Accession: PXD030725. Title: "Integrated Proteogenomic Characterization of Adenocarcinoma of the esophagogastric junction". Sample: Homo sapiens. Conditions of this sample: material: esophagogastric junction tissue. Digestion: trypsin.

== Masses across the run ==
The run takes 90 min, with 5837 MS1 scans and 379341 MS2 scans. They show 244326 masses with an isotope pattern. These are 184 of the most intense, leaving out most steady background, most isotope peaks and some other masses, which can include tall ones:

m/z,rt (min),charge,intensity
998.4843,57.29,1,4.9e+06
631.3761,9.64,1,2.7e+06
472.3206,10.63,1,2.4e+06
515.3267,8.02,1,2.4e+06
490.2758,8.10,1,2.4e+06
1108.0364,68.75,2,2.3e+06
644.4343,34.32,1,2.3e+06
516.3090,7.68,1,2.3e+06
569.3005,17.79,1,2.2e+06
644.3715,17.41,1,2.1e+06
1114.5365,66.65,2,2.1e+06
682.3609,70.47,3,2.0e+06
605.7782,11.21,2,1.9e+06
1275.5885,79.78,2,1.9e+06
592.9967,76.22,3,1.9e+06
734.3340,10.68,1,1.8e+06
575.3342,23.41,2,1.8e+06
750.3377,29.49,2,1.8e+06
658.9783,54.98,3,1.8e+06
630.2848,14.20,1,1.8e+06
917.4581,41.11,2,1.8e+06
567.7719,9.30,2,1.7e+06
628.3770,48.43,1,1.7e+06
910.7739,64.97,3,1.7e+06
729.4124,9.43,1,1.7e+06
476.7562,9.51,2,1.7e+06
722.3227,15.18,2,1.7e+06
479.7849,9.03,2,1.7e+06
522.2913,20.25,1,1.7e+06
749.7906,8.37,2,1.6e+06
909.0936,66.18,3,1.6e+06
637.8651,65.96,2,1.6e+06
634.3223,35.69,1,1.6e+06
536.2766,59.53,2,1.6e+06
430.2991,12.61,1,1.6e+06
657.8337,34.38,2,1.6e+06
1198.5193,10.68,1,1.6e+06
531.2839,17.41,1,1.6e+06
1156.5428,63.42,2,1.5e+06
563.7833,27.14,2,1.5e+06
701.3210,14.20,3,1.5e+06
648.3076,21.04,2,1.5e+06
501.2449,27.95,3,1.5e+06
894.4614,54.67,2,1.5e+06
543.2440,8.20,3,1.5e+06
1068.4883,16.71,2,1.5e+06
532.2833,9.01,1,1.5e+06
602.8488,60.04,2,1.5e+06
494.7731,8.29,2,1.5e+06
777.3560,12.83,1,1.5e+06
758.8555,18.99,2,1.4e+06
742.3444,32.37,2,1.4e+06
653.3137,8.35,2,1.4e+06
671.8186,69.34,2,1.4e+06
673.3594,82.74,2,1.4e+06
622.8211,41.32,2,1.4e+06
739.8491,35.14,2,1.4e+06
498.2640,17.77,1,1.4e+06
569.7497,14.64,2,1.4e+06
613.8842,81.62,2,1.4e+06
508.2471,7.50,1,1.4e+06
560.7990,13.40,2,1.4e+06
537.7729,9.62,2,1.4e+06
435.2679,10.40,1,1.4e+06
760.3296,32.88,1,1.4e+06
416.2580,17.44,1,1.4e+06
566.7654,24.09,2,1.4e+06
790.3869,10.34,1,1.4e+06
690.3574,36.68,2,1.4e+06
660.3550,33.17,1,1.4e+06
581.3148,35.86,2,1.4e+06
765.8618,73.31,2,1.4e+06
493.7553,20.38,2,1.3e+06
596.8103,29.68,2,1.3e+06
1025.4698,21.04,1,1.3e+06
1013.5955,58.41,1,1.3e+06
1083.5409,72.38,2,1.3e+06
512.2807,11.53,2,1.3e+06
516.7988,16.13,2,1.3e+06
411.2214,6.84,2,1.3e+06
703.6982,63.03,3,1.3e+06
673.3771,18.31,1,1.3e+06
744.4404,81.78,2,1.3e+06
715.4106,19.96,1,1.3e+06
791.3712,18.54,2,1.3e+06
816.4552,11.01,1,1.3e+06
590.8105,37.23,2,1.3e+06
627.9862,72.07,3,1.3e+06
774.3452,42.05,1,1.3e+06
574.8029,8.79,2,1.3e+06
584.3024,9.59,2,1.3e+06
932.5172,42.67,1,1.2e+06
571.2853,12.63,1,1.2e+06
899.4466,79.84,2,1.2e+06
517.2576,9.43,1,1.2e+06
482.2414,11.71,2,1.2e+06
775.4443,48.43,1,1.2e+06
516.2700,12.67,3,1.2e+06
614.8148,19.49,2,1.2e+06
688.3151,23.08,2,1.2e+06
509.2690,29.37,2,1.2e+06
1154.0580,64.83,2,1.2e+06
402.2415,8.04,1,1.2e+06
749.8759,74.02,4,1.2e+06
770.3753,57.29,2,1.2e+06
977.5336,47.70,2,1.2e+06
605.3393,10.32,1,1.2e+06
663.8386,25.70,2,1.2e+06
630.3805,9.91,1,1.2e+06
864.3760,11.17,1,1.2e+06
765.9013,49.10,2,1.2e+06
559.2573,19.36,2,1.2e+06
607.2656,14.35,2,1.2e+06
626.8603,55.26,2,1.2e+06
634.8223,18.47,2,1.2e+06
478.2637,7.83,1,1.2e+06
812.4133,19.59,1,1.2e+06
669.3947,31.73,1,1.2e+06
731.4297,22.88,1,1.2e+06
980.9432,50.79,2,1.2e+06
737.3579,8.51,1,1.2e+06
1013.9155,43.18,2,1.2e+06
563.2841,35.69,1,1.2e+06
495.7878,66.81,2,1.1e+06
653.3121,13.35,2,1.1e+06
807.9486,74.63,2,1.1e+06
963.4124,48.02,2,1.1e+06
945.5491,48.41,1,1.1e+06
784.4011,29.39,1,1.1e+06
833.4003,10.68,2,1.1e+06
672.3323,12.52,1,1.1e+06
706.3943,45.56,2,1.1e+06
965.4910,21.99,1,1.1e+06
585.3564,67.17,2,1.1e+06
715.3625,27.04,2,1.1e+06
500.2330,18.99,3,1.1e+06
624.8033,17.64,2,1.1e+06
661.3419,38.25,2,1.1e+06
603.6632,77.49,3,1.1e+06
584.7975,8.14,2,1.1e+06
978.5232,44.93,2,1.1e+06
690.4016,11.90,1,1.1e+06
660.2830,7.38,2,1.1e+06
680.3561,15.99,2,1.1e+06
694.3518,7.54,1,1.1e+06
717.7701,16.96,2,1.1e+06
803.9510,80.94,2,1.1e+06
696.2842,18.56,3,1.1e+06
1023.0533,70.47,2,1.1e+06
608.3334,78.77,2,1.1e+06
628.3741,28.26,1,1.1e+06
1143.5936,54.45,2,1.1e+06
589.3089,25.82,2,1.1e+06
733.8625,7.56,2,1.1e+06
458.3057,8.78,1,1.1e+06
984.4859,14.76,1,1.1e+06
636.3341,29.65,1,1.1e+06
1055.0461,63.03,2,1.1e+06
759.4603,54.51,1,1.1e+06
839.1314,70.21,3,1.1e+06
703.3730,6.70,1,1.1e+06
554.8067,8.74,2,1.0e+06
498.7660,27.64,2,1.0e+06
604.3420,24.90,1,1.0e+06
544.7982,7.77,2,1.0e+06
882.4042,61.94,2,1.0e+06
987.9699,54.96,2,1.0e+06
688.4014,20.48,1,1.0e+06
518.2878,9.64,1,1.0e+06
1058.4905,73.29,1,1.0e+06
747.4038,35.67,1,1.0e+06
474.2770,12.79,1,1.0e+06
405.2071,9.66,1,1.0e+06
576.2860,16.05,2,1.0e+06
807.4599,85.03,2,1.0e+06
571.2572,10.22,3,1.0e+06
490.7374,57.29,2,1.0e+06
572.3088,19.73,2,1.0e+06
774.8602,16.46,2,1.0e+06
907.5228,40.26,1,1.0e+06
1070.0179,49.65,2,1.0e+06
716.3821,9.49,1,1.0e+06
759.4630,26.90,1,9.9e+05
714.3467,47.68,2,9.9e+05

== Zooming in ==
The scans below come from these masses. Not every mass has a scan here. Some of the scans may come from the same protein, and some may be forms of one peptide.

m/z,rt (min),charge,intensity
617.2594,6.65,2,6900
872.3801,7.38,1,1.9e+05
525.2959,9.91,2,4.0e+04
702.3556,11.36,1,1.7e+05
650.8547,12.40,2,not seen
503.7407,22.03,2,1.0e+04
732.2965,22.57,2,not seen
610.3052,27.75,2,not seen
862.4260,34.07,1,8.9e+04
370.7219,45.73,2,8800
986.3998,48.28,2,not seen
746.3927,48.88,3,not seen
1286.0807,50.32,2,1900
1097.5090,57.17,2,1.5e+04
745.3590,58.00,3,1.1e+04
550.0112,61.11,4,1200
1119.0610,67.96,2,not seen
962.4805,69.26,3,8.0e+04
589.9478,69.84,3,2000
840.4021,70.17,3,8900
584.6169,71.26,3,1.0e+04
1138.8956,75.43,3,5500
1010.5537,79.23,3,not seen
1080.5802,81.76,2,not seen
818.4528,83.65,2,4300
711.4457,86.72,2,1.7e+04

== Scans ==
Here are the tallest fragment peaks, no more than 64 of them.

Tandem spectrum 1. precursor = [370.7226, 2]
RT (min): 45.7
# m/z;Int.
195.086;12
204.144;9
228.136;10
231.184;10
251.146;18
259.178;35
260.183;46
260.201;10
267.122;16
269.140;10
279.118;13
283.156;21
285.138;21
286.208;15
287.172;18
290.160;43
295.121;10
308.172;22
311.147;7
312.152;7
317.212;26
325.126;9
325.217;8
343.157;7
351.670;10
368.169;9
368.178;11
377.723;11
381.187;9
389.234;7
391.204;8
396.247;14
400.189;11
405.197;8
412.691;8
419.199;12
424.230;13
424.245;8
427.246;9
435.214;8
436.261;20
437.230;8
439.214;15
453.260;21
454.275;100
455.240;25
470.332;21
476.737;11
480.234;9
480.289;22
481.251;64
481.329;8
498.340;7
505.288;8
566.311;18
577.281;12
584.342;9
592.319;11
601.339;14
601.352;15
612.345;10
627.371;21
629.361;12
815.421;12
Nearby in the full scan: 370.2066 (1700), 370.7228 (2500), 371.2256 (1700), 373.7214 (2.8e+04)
Matched peaks: no ion series assigned
Plausible peptides: no peptide assigned

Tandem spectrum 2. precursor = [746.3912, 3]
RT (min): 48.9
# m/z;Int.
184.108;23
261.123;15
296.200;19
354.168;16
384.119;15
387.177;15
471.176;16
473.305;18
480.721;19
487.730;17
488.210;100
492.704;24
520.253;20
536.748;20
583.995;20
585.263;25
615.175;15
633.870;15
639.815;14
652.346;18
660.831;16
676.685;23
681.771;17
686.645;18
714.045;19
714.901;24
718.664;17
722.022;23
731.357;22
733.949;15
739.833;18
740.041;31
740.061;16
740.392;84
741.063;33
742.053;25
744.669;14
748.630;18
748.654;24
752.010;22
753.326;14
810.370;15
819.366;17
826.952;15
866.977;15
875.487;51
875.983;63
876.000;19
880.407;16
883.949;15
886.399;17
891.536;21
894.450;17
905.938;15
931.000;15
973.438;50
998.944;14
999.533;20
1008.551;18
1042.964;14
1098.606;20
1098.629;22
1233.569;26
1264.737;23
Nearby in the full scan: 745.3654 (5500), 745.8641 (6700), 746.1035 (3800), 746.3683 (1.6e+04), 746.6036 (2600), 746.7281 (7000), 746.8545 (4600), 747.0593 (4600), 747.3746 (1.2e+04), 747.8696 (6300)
Matched peaks: 184.108 (a2), 471.176 (b4-NH3), 473.305 (y4), 488.210 (b4), 585.263 (b5), 714.045 (y18+++), 740.392 (precursor-H2O+++), 810.370 (b7), 826.952 (y14++), 866.977 (y15-NH3++), 875.487 (y15++), 875.983 (y15++ isotope), 891.536 (y8), 931.000 (y16-H2O++), 973.438 (b8), 1233.569 (b10), 1264.737 (y11)
Plausible peptides:
#1 PNFEPPQYPYIPAHITKPK, moderate
From: Cleavage and polyadenylation specificity factor subunit 5 (NUDT21, O43809), if the peptide is right

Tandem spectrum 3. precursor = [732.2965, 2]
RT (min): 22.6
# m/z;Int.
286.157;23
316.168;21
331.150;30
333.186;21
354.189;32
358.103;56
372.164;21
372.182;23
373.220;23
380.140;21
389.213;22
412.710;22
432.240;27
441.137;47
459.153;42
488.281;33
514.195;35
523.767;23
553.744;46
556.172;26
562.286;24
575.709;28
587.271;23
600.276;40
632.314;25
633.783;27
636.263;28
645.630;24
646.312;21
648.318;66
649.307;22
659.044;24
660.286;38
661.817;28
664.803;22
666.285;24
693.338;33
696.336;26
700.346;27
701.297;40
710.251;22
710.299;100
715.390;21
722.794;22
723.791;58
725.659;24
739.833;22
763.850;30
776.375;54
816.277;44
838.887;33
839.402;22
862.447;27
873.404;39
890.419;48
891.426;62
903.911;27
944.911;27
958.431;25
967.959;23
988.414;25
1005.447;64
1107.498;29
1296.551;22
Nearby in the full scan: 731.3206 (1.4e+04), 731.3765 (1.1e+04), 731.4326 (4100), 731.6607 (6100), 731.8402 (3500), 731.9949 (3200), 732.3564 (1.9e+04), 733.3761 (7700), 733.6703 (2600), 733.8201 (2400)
Matched peaks: 358.103 (b3), 432.240 (y4), 441.137 (b4-H2O), 459.153 (b4), 553.744 (y10++), 556.172 (b5-H2O), 648.318 (y6), 723.791 (precursor-NH3++), 776.375 (y7), 816.277 (b7), 873.404 (y8-NH3), 890.419 (y8), 988.414 (y9-NH3), 1005.447 (y9)
Plausible peptides:
#1 C[Pyro-carbamidomethyl]DVTDNQSEVADK, moderate
From: Nuclear pore complex protein Nup93 (NUP93, Q8N1F7), if the peptide is right

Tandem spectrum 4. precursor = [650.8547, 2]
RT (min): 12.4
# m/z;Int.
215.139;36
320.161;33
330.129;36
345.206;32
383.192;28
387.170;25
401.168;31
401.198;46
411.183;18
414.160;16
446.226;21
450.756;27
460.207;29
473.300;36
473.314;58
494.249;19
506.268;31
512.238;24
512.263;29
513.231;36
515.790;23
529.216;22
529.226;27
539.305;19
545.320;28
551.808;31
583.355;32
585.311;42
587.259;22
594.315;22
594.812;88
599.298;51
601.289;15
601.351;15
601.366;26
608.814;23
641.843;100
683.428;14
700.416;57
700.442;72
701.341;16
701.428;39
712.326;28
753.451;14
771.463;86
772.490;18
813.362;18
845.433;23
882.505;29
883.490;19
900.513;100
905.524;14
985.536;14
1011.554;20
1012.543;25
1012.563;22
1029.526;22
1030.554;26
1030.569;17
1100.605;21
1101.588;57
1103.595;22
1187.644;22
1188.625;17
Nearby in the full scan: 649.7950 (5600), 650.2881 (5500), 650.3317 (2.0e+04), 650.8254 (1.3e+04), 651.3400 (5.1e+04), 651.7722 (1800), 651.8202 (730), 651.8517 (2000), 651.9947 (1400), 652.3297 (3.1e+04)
Matched peaks: 330.129 (int(AEE)), 383.192 (b4-H2O), 401.168 (int(AEEA)), 401.198 (b4), 450.756 (y8++), 473.314 (y4), 506.268 (y9-H2O++), 512.238 (b5-H2O), 583.355 (y5-H2O), 585.311 (y11-H2O++), 594.315 (y11++), 601.289 (b6), 601.366 (y5), 641.843 (precursor-H2O++), 700.442 (y6), 753.451 (y7-H2O), 771.463 (y7), 882.505 (y8-H2O), 883.490 (y8-NH3), 900.513 (y8), 1011.554 (y9-H2O), 1012.543 (y9-NH3), 1012.563 (y9-H2O isotope), 1100.605 (y10), 1187.644 (y11)
Plausible peptides:
#1 LSAEEAVQKPTK, very strong
From: Neurobeachin-like protein 1 (NBEAL1, Q6ZS30)

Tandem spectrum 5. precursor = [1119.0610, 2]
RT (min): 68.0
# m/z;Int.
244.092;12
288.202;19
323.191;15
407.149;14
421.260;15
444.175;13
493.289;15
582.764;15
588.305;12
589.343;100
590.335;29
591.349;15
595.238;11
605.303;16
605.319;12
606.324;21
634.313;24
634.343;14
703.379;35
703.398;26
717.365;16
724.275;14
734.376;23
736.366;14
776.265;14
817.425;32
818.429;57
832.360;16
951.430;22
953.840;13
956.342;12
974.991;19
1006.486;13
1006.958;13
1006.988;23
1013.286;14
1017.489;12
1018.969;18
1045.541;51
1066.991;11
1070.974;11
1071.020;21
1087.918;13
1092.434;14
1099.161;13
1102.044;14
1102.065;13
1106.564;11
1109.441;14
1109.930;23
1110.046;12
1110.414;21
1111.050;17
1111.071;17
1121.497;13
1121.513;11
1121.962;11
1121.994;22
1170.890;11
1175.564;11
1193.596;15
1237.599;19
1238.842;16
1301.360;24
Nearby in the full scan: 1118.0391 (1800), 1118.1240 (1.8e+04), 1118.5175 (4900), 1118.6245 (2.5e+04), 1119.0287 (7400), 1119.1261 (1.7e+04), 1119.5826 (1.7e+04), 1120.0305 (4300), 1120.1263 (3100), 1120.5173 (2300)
Matched peaks: 421.260 (y3), 589.343 (y5), 703.398 (y6), 734.376 (b6), 817.425 (y7), 1045.541 (y9), 1110.046 (precursor-H2O++), 1175.564 (b10-NH3)
Plausible peptides:
#1 ILQDYTSEELDLNNPAVFR, weak
From: Neurobeachin-like protein 1 (NBEAL1, Q6ZS30), if the peptide is right

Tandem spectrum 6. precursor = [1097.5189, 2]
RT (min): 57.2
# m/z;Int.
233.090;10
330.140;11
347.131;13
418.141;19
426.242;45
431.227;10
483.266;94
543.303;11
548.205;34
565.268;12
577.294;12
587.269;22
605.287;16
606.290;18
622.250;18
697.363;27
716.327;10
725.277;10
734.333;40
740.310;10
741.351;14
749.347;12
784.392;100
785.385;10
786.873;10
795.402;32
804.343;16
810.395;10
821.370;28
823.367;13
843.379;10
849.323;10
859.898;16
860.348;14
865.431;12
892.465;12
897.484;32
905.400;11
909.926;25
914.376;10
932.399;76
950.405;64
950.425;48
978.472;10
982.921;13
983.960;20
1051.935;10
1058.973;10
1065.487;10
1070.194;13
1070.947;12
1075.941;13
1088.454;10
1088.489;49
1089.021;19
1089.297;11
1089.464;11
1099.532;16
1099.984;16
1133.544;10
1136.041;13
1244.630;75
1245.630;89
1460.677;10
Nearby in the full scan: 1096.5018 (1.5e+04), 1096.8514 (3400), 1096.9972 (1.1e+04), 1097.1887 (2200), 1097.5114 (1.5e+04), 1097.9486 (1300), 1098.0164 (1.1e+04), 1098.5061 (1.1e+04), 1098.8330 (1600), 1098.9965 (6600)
Matched peaks: 426.242 (y4), 483.266 (y5), 577.294 (a5), 605.287 (b5), 697.363 (y7), 716.327 (b6-H2O), 734.333 (b6), 784.392 (y8), 786.873 (y15-NH3++), 804.343 (b7-NH3), 821.370 (b7), 897.484 (y9), 909.926 (y17++), 932.399 (b8-H2O), 950.405 (b8), 1089.021 (precursor-NH3++), 1244.630 (y12), 1245.630 (y12 isotope), 1460.677 (y14)
Plausible peptides:
#1 LDFTQESEPSYISDVGPPGR, very strong
From: Nuclear pore complex protein Nup93 (NUP93, Q8N1F7)

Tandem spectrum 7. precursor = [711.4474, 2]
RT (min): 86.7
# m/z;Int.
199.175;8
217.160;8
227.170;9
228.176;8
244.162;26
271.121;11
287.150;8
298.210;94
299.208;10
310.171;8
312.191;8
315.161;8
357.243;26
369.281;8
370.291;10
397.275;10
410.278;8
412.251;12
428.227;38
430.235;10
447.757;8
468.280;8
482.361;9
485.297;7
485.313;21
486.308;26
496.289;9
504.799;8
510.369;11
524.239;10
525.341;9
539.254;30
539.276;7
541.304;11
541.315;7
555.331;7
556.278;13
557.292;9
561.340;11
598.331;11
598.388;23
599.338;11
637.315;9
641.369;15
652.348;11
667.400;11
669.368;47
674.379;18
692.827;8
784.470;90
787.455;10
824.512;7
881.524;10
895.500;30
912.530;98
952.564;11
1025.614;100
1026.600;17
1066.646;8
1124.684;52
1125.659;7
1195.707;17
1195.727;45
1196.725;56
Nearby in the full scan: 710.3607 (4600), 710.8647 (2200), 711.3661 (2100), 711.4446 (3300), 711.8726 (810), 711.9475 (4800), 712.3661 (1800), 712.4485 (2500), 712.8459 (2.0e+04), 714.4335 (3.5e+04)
Matched peaks: 244.162 (y2), 298.210 (b3), 357.243 (y3), 397.275 (b4), 428.227 (int(LQW)), 468.280 (y4-NH3), 485.313 (y4), 504.799 (y8-NH3++), 510.369 (b5), 541.315 (int(LQWL)), 598.388 (y5), 784.470 (y6), 824.512 (b7), 895.500 (y7-NH3), 912.530 (y7), 1025.614 (y8), 1124.684 (y9), 1195.727 (y10), 1196.725 (y10 isotope)
Plausible peptides:
#1 ILAVLQWLQLPK, very strong
From: Ectonucleotide pyrophosphatase/phosphodiesterase family member 1 (ENPP1, P22413)

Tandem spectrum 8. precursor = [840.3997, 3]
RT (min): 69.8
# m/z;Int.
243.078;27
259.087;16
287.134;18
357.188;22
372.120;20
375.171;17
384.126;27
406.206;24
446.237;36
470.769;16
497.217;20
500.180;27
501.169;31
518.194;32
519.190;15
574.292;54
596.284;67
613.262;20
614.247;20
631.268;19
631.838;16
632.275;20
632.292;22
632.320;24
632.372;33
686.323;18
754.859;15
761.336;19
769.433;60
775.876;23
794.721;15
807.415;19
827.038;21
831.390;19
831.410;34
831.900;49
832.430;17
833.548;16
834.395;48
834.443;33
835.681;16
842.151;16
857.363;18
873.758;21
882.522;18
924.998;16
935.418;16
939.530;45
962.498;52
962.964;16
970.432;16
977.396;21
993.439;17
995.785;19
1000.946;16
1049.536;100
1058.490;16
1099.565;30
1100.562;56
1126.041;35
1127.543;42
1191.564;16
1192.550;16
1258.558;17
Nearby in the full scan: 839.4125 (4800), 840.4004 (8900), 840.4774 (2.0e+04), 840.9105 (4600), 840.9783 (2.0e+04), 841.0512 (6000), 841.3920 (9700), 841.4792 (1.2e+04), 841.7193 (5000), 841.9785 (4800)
Matched peaks: 375.171 (int(TC[Carbamidomethyl]L)), 384.126 (b3), 406.206 (y4), 497.217 (b4), 596.284 (b5), 632.372 (y6), 769.433 (y7), 834.395 (precursor-H2O+++), 857.363 (b7), 882.522 (y8), 935.418 (b16-H2O++), 939.530 (y9), 970.432 (b8), 1000.946 (b17++), 1099.565 (y10), 1126.041 (y20++), 1191.564 (y21++)
Plausible peptides:
#1 HMDIVTC[Carbamidomethyl]LATDYC[Carbamidomethyl]GIHLISGSR, very strong
From: Neurobeachin-like protein 1 (NBEAL1, Q6ZS30)

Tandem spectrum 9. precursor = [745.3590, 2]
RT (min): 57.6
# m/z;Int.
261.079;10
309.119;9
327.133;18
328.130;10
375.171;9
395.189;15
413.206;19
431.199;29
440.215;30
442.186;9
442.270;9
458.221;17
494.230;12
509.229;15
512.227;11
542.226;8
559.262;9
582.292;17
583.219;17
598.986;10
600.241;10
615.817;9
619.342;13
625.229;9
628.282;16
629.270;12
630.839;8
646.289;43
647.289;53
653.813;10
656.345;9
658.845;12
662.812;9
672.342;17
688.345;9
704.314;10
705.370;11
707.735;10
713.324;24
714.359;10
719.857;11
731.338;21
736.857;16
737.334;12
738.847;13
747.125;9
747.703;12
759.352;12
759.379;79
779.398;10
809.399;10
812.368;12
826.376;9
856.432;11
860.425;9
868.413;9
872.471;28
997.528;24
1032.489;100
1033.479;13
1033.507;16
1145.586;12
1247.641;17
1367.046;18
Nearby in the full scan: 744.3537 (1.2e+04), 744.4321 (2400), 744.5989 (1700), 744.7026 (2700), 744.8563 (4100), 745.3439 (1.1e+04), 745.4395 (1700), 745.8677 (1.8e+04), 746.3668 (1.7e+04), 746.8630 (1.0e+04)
Matched peaks: 327.133 (b3-H2O), 375.171 (int(TIC[Carbamidomethyl])), 431.199 (y3), 440.215 (b4-H2O), 458.221 (b4), 542.226 (y4-NH3), 559.262 (y4), 600.241 (b5-H2O), 628.282 (y5-H2O), 629.270 (y5-NH3), 646.289 (y5), 653.813 (b11-H2O++), 662.812 (b11++), 713.324 (b6-H2O), 731.338 (b6), 736.857 (precursor-NH3++), 759.379 (y6), 872.471 (y7), 1032.489 (y8), 1145.586 (y9)
Plausible peptides:
#1 ENTIC[Carbamidomethyl]LLSQHQF, very strong
From: Ectonucleotide pyrophosphatase/phosphodiesterase family member 1 (ENPP1, P22413)

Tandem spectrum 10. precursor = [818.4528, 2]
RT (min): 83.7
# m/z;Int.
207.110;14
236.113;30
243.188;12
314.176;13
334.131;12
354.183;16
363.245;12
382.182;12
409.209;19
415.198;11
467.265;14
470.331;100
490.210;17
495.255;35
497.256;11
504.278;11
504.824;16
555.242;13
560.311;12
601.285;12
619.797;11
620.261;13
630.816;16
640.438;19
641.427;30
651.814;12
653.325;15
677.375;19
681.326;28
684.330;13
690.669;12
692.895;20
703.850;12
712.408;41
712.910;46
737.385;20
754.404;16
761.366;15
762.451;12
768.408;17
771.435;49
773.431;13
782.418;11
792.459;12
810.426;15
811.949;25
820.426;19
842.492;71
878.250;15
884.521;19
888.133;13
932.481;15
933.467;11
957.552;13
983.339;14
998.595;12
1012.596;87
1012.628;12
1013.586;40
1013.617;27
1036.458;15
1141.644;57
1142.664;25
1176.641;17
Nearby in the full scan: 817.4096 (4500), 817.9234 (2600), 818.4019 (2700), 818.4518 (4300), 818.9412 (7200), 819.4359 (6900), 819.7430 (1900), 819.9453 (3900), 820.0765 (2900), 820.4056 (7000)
Matched peaks: 207.110 (a2), 354.183 (a3), 382.182 (b3), 467.265 (a4), 470.331 (y4), 495.255 (b4), 640.438 (y6), 653.325 (a6), 681.326 (b6), 692.895 (y13-NH3++), 842.492 (y8), 1012.596 (y10), 1141.644 (y11)
Plausible peptides:
#1 SFFIEGISDGIPLLK, very strong
From: Neurobeachin-like protein 1 (NBEAL1, Q6ZS30)

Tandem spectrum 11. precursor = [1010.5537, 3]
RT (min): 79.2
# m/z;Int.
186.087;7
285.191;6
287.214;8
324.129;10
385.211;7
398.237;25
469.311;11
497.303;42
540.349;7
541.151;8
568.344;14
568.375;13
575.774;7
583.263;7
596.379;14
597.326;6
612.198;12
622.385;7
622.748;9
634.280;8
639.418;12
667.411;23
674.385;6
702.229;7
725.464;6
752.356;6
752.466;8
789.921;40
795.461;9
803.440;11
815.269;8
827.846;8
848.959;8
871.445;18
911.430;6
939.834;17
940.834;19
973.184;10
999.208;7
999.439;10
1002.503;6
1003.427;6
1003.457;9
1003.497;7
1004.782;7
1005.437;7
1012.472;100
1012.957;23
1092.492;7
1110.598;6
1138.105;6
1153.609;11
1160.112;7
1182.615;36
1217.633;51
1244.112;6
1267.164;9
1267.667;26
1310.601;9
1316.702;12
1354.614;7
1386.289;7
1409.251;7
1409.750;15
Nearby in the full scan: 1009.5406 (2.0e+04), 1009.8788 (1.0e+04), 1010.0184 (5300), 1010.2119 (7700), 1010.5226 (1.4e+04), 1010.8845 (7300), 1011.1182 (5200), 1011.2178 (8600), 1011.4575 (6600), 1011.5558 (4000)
Matched peaks: 398.237 (b4), 469.311 (a5), 497.303 (b5), 596.379 (b6), 639.418 (a7), 667.411 (b7), 795.461 (b9), 803.440 (y7), 939.834 (y27+++), 1110.598 (y10), 1153.609 (y21++), 1182.615 (b24-NH3++), 1217.633 (y23++), 1267.164 (y24++), 1267.667 (y24++ isotope), 1316.702 (y25++), 1409.251 (y27++), 1409.750 (y27++ isotope)
Plausible peptides:
#1 LVGQVVAGAQALQLFESHAGHLGPQLFNK, strong
From: Uroporphyrinogen decarboxylase (UROD, P06132)

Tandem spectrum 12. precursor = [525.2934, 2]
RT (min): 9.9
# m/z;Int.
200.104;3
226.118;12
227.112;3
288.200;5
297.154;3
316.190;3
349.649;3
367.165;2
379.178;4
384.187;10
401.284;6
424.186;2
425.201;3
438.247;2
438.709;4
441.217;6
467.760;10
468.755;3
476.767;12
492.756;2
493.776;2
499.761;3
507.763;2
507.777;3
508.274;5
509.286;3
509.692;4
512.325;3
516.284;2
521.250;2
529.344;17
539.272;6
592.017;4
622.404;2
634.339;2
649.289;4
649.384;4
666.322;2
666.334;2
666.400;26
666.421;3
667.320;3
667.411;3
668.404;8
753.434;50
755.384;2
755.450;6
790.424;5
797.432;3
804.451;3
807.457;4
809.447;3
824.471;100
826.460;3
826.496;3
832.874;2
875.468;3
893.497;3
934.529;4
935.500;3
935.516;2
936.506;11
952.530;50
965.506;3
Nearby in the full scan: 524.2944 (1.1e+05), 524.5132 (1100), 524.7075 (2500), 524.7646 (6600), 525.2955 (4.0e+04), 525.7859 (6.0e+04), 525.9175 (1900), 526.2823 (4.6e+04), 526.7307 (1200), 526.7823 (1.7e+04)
Matched peaks: 200.104 (int(QA)), 226.118 (b2), 288.200 (y2), 297.154 (b3), 367.165 (b4-NH3), 384.187 (b4), 401.284 (y3), 467.760 (y8-H2O++), 476.767 (y8++), 516.284 (precursor-H2O++), 521.250 (b5), 529.344 (y4), 666.400 (y5), 753.434 (y6), 824.471 (y7), 875.468 (b8), 935.500 (y8-NH3), 952.530 (y8)
Plausible peptides:
#1 PQASHQLLR, very strong
From: Uroporphyrinogen decarboxylase (UROD, P06132)

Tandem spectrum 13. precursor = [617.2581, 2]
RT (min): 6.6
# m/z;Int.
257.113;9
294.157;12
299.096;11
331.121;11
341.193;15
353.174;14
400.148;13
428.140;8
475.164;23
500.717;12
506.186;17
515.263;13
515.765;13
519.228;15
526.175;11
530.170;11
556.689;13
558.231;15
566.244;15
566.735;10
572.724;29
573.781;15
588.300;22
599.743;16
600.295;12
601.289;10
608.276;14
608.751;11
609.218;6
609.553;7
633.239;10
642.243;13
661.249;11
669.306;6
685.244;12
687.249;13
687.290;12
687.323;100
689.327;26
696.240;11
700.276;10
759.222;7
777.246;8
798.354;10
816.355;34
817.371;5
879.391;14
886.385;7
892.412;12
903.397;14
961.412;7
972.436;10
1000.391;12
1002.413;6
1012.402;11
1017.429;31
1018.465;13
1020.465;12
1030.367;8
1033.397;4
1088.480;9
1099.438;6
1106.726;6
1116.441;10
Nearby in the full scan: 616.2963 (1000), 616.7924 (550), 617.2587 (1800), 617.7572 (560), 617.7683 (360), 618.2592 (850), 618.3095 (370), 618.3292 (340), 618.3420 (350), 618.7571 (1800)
Matched peaks: 294.157 (int(VHG)), 331.121 (b3), 341.193 (y3), 400.148 (b4-H2O), 500.717 (y9-NH3++), 530.170 (b5-NH3), 558.231 (y10-NH3++), 566.735 (y10++), 600.295 (y5), 608.751 (precursor-NH3++), 669.306 (y6-H2O), 687.323 (y6), 777.246 (b7-NH3), 798.354 (y7-H2O), 816.355 (y7), 886.385 (y8-NH3), 903.397 (y8), 1017.429 (y9)
Plausible peptides:
#1 TDNSESC[Carbamidomethyl]VHGK, very strong
From: Ectonucleotide pyrophosphatase/phosphodiesterase family member 1 (ENPP1, P22413)

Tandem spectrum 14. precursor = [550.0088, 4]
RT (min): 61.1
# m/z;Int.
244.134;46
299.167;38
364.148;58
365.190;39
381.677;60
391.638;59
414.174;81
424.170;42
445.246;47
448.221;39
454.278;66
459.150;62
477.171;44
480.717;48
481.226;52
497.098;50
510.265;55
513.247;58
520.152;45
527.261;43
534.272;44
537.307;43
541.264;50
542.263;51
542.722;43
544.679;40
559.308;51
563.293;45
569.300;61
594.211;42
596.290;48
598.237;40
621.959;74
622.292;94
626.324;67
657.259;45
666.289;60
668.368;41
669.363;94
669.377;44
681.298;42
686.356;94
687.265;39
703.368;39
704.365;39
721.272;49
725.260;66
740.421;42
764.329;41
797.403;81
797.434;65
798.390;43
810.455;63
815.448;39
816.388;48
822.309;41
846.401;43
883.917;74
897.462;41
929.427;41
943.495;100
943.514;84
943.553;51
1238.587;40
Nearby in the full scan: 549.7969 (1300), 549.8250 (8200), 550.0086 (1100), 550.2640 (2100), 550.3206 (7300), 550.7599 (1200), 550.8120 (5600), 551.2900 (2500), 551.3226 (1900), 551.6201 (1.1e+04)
Matched peaks: 454.278 (y4), 569.300 (y5), 621.959 (y17+++), 622.292 (y17+++ isotope), 668.368 (y6), 703.368 (y13++), 797.434 (y7-H2O), 815.448 (y7), 883.917 (y16++), 943.495 (y9)
Plausible peptides:
#1 GLYPDMDPEHVGAFVDAVHK, strong
From: Uroporphyrinogen decarboxylase (UROD, P06132)

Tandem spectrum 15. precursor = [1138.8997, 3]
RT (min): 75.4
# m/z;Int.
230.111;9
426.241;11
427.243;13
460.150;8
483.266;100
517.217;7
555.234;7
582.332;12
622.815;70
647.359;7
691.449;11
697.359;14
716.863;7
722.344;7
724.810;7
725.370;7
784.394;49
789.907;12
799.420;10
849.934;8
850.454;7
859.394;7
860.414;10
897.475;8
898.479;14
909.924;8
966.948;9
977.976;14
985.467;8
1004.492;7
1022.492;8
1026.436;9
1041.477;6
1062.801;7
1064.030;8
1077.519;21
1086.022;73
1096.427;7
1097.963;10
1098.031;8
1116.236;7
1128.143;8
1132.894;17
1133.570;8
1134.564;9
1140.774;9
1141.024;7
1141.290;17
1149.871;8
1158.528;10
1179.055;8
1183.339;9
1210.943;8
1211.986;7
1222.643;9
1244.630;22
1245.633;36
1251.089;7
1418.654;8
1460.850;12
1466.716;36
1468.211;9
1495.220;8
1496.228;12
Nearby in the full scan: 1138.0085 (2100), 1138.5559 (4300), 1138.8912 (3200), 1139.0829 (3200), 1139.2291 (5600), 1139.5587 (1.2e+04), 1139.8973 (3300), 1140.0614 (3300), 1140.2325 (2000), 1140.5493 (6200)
Against scan 6, this peptide measures about 1220.65 Da heavier. The peaks in common include scan 6's y4, y5, y7, y8, y9, y12 and y17++.
Matched peaks: 230.111 (int(TQ)), 426.241 (y4), 483.266 (y5), 582.332 (y6), 622.815 (y12++), 691.449 (b6), 697.359 (y7), 722.344 (y14-NH3++), 725.370 (b14++), 784.394 (y8), 789.907 (b15-H2O++), 859.394 (y16++), 897.475 (y9), 909.924 (y17++), 977.976 (b18++), 1077.519 (b20-NH3++), 1086.022 (b20++), 1132.894 (precursor-H2O+++), 1134.564 (b21++), 1244.630 (y12), 1251.089 (b23-NH3++), 1466.716 (b27++), 1495.220 (b28++)
Plausible peptides:
#1 ILHTLLASGEDALDFTQESEPSYISDVGPPGR, strong
From: Nuclear pore complex protein Nup93 (NUP93, Q8N1F7)

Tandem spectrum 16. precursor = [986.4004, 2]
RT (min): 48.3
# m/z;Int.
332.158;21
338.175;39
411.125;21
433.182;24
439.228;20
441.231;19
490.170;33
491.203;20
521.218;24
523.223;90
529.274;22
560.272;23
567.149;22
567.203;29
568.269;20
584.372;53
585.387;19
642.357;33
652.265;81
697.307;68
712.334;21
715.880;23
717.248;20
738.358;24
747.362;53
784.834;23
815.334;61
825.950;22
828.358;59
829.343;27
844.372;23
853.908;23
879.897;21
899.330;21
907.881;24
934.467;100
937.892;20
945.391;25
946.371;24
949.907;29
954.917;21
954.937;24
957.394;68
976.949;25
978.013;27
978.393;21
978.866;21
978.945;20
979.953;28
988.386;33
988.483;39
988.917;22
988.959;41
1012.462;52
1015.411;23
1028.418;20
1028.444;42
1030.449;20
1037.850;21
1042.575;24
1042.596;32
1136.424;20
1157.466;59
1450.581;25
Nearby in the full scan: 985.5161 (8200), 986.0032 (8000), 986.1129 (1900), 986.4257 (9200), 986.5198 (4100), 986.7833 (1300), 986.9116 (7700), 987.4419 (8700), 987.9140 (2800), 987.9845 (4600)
Matched peaks: 332.158 (a3), 439.228 (y3), 523.223 (b4), 568.269 (y4), 652.265 (b5), 697.307 (y5), 815.334 (b6), 828.358 (y6), 957.394 (y7), 1015.411 (b8), 1028.444 (y8), 1157.466 (y9)
Plausible peptides:
#1 VMEYEYEAEMEETYR, very strong
From: YLP motif-containing protein 1 (YLPM1, P49750)

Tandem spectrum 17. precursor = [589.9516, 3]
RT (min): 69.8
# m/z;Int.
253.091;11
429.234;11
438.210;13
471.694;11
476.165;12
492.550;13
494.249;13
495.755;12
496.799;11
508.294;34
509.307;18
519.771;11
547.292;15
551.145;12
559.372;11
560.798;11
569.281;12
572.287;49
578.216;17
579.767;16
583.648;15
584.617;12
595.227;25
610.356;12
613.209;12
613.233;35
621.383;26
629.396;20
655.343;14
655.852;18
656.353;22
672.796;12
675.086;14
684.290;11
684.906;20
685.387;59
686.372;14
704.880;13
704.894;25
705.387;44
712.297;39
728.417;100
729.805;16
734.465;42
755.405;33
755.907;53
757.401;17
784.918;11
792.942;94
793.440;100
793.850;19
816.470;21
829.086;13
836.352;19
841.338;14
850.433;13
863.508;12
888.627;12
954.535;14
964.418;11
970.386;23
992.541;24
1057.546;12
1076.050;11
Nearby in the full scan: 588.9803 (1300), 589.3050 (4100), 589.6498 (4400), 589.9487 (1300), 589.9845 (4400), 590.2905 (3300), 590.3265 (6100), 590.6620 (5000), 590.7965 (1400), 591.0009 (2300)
Matched peaks: 253.091 (b2), 508.294 (y4-CH4SO), 519.771 (y8-H2O++), 572.287 (y4), 595.227 (b5-H2O), 613.233 (b5), 621.383 (y5-CH4SO), 685.387 (y5), 712.297 (b6), 734.465 (y6-CH4SO), 841.338 (b7), 863.508 (y7-CH4SO), 970.386 (b8), 992.541 (y8-CH4SO)
Plausible peptides:
#1 HDSSWVEELLM[Oxidation]LHR, very strong
From: Ectonucleotide pyrophosphatase/phosphodiesterase family member 1 (ENPP1, P22413)

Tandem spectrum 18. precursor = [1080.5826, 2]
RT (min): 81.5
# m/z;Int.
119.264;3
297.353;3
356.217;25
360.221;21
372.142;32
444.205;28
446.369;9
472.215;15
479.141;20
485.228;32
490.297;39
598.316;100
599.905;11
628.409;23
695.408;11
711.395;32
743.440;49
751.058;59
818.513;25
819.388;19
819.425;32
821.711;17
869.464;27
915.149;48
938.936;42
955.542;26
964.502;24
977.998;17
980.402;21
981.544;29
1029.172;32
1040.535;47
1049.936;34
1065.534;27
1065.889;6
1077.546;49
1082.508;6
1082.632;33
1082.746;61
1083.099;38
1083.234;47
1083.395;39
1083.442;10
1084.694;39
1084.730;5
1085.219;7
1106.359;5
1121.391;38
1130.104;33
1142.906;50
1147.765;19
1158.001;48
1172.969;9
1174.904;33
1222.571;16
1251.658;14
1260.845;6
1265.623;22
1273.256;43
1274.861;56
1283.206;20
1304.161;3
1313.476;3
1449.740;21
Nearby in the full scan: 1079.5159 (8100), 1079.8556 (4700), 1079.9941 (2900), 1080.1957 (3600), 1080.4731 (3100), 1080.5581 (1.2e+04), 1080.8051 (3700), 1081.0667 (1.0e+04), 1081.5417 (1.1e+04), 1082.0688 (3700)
Matched peaks: 372.142 (b3), 485.228 (b4), 598.316 (b5), 711.395 (b6), 1251.658 (y10), 1449.740 (y12)
Plausible peptides:
#1 NQEILIPTHFFIVLTSC[Carbamidomethyl]K, weak
From: Ectonucleotide pyrophosphatase/phosphodiesterase family member 1 (ENPP1, P22413), if the peptide is right

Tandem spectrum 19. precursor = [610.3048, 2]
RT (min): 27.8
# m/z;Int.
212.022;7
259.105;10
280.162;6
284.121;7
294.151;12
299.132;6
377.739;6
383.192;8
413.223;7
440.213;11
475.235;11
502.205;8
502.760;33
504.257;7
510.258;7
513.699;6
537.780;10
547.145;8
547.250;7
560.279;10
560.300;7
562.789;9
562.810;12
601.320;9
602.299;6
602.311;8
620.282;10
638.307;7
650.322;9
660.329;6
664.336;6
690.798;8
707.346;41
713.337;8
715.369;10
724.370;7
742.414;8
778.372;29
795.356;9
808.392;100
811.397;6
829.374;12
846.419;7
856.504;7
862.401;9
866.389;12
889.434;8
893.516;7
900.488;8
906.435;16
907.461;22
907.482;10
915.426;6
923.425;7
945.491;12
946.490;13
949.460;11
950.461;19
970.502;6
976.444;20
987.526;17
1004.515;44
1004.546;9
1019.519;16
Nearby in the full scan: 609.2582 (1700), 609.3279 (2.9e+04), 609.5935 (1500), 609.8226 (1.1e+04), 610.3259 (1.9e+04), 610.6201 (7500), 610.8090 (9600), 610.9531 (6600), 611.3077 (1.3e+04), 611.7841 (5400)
Matched peaks: 502.760 (y9++), 707.346 (y6), 808.392 (y7), 907.461 (y8), 1004.515 (y9)
Plausible peptides:
#1 TNPVTAENAFR, very strong
From: Neurobeachin-like protein 1 (NBEAL1, Q6ZS30)

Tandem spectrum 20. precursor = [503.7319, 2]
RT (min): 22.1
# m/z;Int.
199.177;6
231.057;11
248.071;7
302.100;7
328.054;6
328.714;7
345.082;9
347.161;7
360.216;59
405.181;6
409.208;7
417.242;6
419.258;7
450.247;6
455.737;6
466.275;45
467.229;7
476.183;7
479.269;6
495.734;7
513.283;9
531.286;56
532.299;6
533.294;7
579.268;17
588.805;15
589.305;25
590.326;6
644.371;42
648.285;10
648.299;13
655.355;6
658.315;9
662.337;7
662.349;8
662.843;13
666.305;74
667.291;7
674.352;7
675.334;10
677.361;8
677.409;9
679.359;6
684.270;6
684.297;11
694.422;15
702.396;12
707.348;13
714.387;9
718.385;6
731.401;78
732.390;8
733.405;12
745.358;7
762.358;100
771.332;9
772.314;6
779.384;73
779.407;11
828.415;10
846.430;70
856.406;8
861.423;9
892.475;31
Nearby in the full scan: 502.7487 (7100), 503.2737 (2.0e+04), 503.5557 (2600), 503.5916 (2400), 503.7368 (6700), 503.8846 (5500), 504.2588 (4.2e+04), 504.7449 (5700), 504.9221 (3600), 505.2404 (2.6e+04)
Matched peaks: 248.071 (a2), 345.082 (b3-H2O), 476.183 (b4), 513.283 (y4-H2O), 531.286 (y4), 644.371 (y5), 731.401 (y6), 828.415 (y7-H2O), 846.430 (y7)
Plausible peptides:
#1 C[Carbamidomethyl]DSLENLR, very strong
From: Ectonucleotide pyrophosphatase/phosphodiesterase family member 1 (ENPP1, P22413)

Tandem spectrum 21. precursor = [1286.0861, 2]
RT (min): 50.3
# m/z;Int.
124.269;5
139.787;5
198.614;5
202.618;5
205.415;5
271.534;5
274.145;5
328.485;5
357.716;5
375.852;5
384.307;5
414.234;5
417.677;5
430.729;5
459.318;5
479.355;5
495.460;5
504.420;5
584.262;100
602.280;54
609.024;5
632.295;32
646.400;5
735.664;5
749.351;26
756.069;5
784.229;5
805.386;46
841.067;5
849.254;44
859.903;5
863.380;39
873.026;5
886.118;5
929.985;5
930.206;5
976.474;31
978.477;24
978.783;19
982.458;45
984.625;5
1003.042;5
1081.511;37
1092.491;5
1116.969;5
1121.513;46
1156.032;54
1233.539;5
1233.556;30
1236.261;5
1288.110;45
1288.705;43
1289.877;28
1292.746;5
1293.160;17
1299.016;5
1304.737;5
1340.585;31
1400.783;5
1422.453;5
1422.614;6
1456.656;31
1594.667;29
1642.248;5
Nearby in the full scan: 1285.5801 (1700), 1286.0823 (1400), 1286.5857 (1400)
Matched peaks: no ion series assigned
Plausible peptides: no confident match

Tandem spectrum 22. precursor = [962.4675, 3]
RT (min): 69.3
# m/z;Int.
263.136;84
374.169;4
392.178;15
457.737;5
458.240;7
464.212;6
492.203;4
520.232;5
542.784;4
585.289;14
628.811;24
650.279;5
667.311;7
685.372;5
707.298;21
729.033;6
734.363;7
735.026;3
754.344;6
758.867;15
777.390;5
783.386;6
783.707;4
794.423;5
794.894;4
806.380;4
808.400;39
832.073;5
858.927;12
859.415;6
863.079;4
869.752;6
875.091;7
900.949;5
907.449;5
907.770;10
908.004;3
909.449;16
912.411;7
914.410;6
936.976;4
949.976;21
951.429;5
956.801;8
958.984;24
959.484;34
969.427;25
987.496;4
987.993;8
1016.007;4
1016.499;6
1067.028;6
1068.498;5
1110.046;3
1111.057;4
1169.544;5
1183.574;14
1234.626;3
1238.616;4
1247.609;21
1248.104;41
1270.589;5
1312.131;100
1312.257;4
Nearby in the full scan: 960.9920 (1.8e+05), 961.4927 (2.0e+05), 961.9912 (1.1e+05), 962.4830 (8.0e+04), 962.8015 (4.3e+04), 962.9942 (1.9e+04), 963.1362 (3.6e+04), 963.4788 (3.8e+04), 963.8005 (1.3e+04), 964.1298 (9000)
Matched peaks: no ion series assigned
Plausible peptides: no peptide assigned

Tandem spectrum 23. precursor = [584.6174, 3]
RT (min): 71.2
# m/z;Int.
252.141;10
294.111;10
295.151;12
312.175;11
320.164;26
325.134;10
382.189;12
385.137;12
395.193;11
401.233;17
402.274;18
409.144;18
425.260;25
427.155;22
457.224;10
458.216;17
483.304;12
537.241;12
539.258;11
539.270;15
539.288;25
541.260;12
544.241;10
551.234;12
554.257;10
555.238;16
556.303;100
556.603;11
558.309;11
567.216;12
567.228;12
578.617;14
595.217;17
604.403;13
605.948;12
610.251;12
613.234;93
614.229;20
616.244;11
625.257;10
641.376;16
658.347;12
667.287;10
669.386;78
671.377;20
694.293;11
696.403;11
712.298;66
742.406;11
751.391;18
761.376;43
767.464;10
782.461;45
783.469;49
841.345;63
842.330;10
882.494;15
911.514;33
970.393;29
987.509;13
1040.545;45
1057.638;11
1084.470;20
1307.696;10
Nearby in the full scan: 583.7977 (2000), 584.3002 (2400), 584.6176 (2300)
Compared with scan 17, the neutral mass is about 16.00 Da lighter. The peaks in common include scan 17's b5, b6, b7 and b8. Shifted by that mass: that scan's y5 to 669.386.
Matched peaks: 295.151 (y2-NH3), 312.175 (y2), 382.189 (int(MLH)), 409.144 (b4-H2O), 425.260 (y3), 427.155 (b4), 539.270 (y4-NH3), 544.241 (int(WVEE)), 556.303 (y4), 578.617 (precursor-H2O+++), 595.217 (b5-H2O), 613.234 (b5), 669.386 (y5), 694.293 (b6-H2O), 712.298 (b6), 782.461 (y6), 841.345 (b7), 911.514 (y7), 970.393 (b8), 1040.545 (y8), 1307.696 (y10-H2O)
Plausible peptides:
#1 HDSSWVEELLMLHR, very strong
From: Ectonucleotide pyrophosphatase/phosphodiesterase family member 1 (ENPP1, P22413)

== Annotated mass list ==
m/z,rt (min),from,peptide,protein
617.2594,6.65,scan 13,TDNSESC[Carbamidomethyl]VHGK,ENPP1
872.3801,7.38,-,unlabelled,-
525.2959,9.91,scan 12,PQASHQLLR,UROD
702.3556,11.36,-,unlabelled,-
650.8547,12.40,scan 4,LSAEEAVQKPTK,NBEAL1
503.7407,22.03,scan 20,C[Carbamidomethyl]DSLENLR,ENPP1
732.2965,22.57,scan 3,C[Pyro-carbamidomethyl]DVTDNQSEVADK (uncertain),"NUP93, if the peptide is right"
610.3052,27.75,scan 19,TNPVTAENAFR,NBEAL1
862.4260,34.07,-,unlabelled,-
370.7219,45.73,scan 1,unlabelled,-
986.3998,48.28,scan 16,VMEYEYEAEMEETYR,YLPM1
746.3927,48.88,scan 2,PNFEPPQYPYIPAHITKPK (uncertain),"NUDT21, if the peptide is right"
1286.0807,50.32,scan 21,unlabelled,-
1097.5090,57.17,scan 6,LDFTQESEPSYISDVGPPGR,NUP93
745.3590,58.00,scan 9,ENTIC[Carbamidomethyl]LLSQHQF,ENPP1
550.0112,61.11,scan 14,GLYPDMDPEHVGAFVDAVHK,UROD
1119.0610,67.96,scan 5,ILQDYTSEELDLNNPAVFR (uncertain),"NBEAL1, if the peptide is right"
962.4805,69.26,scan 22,unlabelled,-
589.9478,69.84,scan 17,HDSSWVEELLM[Oxidation]LHR,ENPP1
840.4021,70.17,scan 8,HMDIVTC[Carbamidomethyl]LATDYC[Carbamidomethyl]GIHLISGSR,NBEAL1
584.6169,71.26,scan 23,HDSSWVEELLMLHR,ENPP1
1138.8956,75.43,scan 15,ILHTLLASGEDALDFTQESEPSYISDVGPPGR,NUP93
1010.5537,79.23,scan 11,LVGQVVAGAQALQLFESHAGHLGPQLFNK,UROD
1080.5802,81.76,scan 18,NQEILIPTHFFIVLTSC[Carbamidomethyl]K (uncertain),"ENPP1, if the peptide is right"
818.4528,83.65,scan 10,SFFIEGISDGIPLLK,NBEAL1
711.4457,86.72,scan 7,ILAVLQWLQLPK,ENPP1

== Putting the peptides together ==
- Scans 4, 8, 10 and 19: 4 peptides of Neurobeachin-like protein 1 (NBEAL1, Q6ZS30). These scans cover residues 1511-1521, 2285-2296, 2313-2327 and 2440-2461 of its 2694 residues. Scan 5 may belong here too.
- Scans 6 and 15: 2 peptides of Nuclear pore complex protein Nup93 (NUP93, Q8N1F7). These scans cover residues 144-175 of its 819 residues. Scan 3 may belong here too.
- Scans 7, 9, 13, 17, 20 and 23: 5 peptides of Ectonucleotide pyrophosphatase/phosphodiesterase family member 1 (ENPP1, P22413). These scans cover residues 350-361, 668-679, 807-814 and 862-886 of its 925 residues. Scan 18 may belong here too.
- Scans 11, 12 and 14: 3 peptides of Uroporphyrinogen decarboxylase (UROD, P06132). These scans cover residues 185-193, 203-231 and 340-359 of its 367 residues.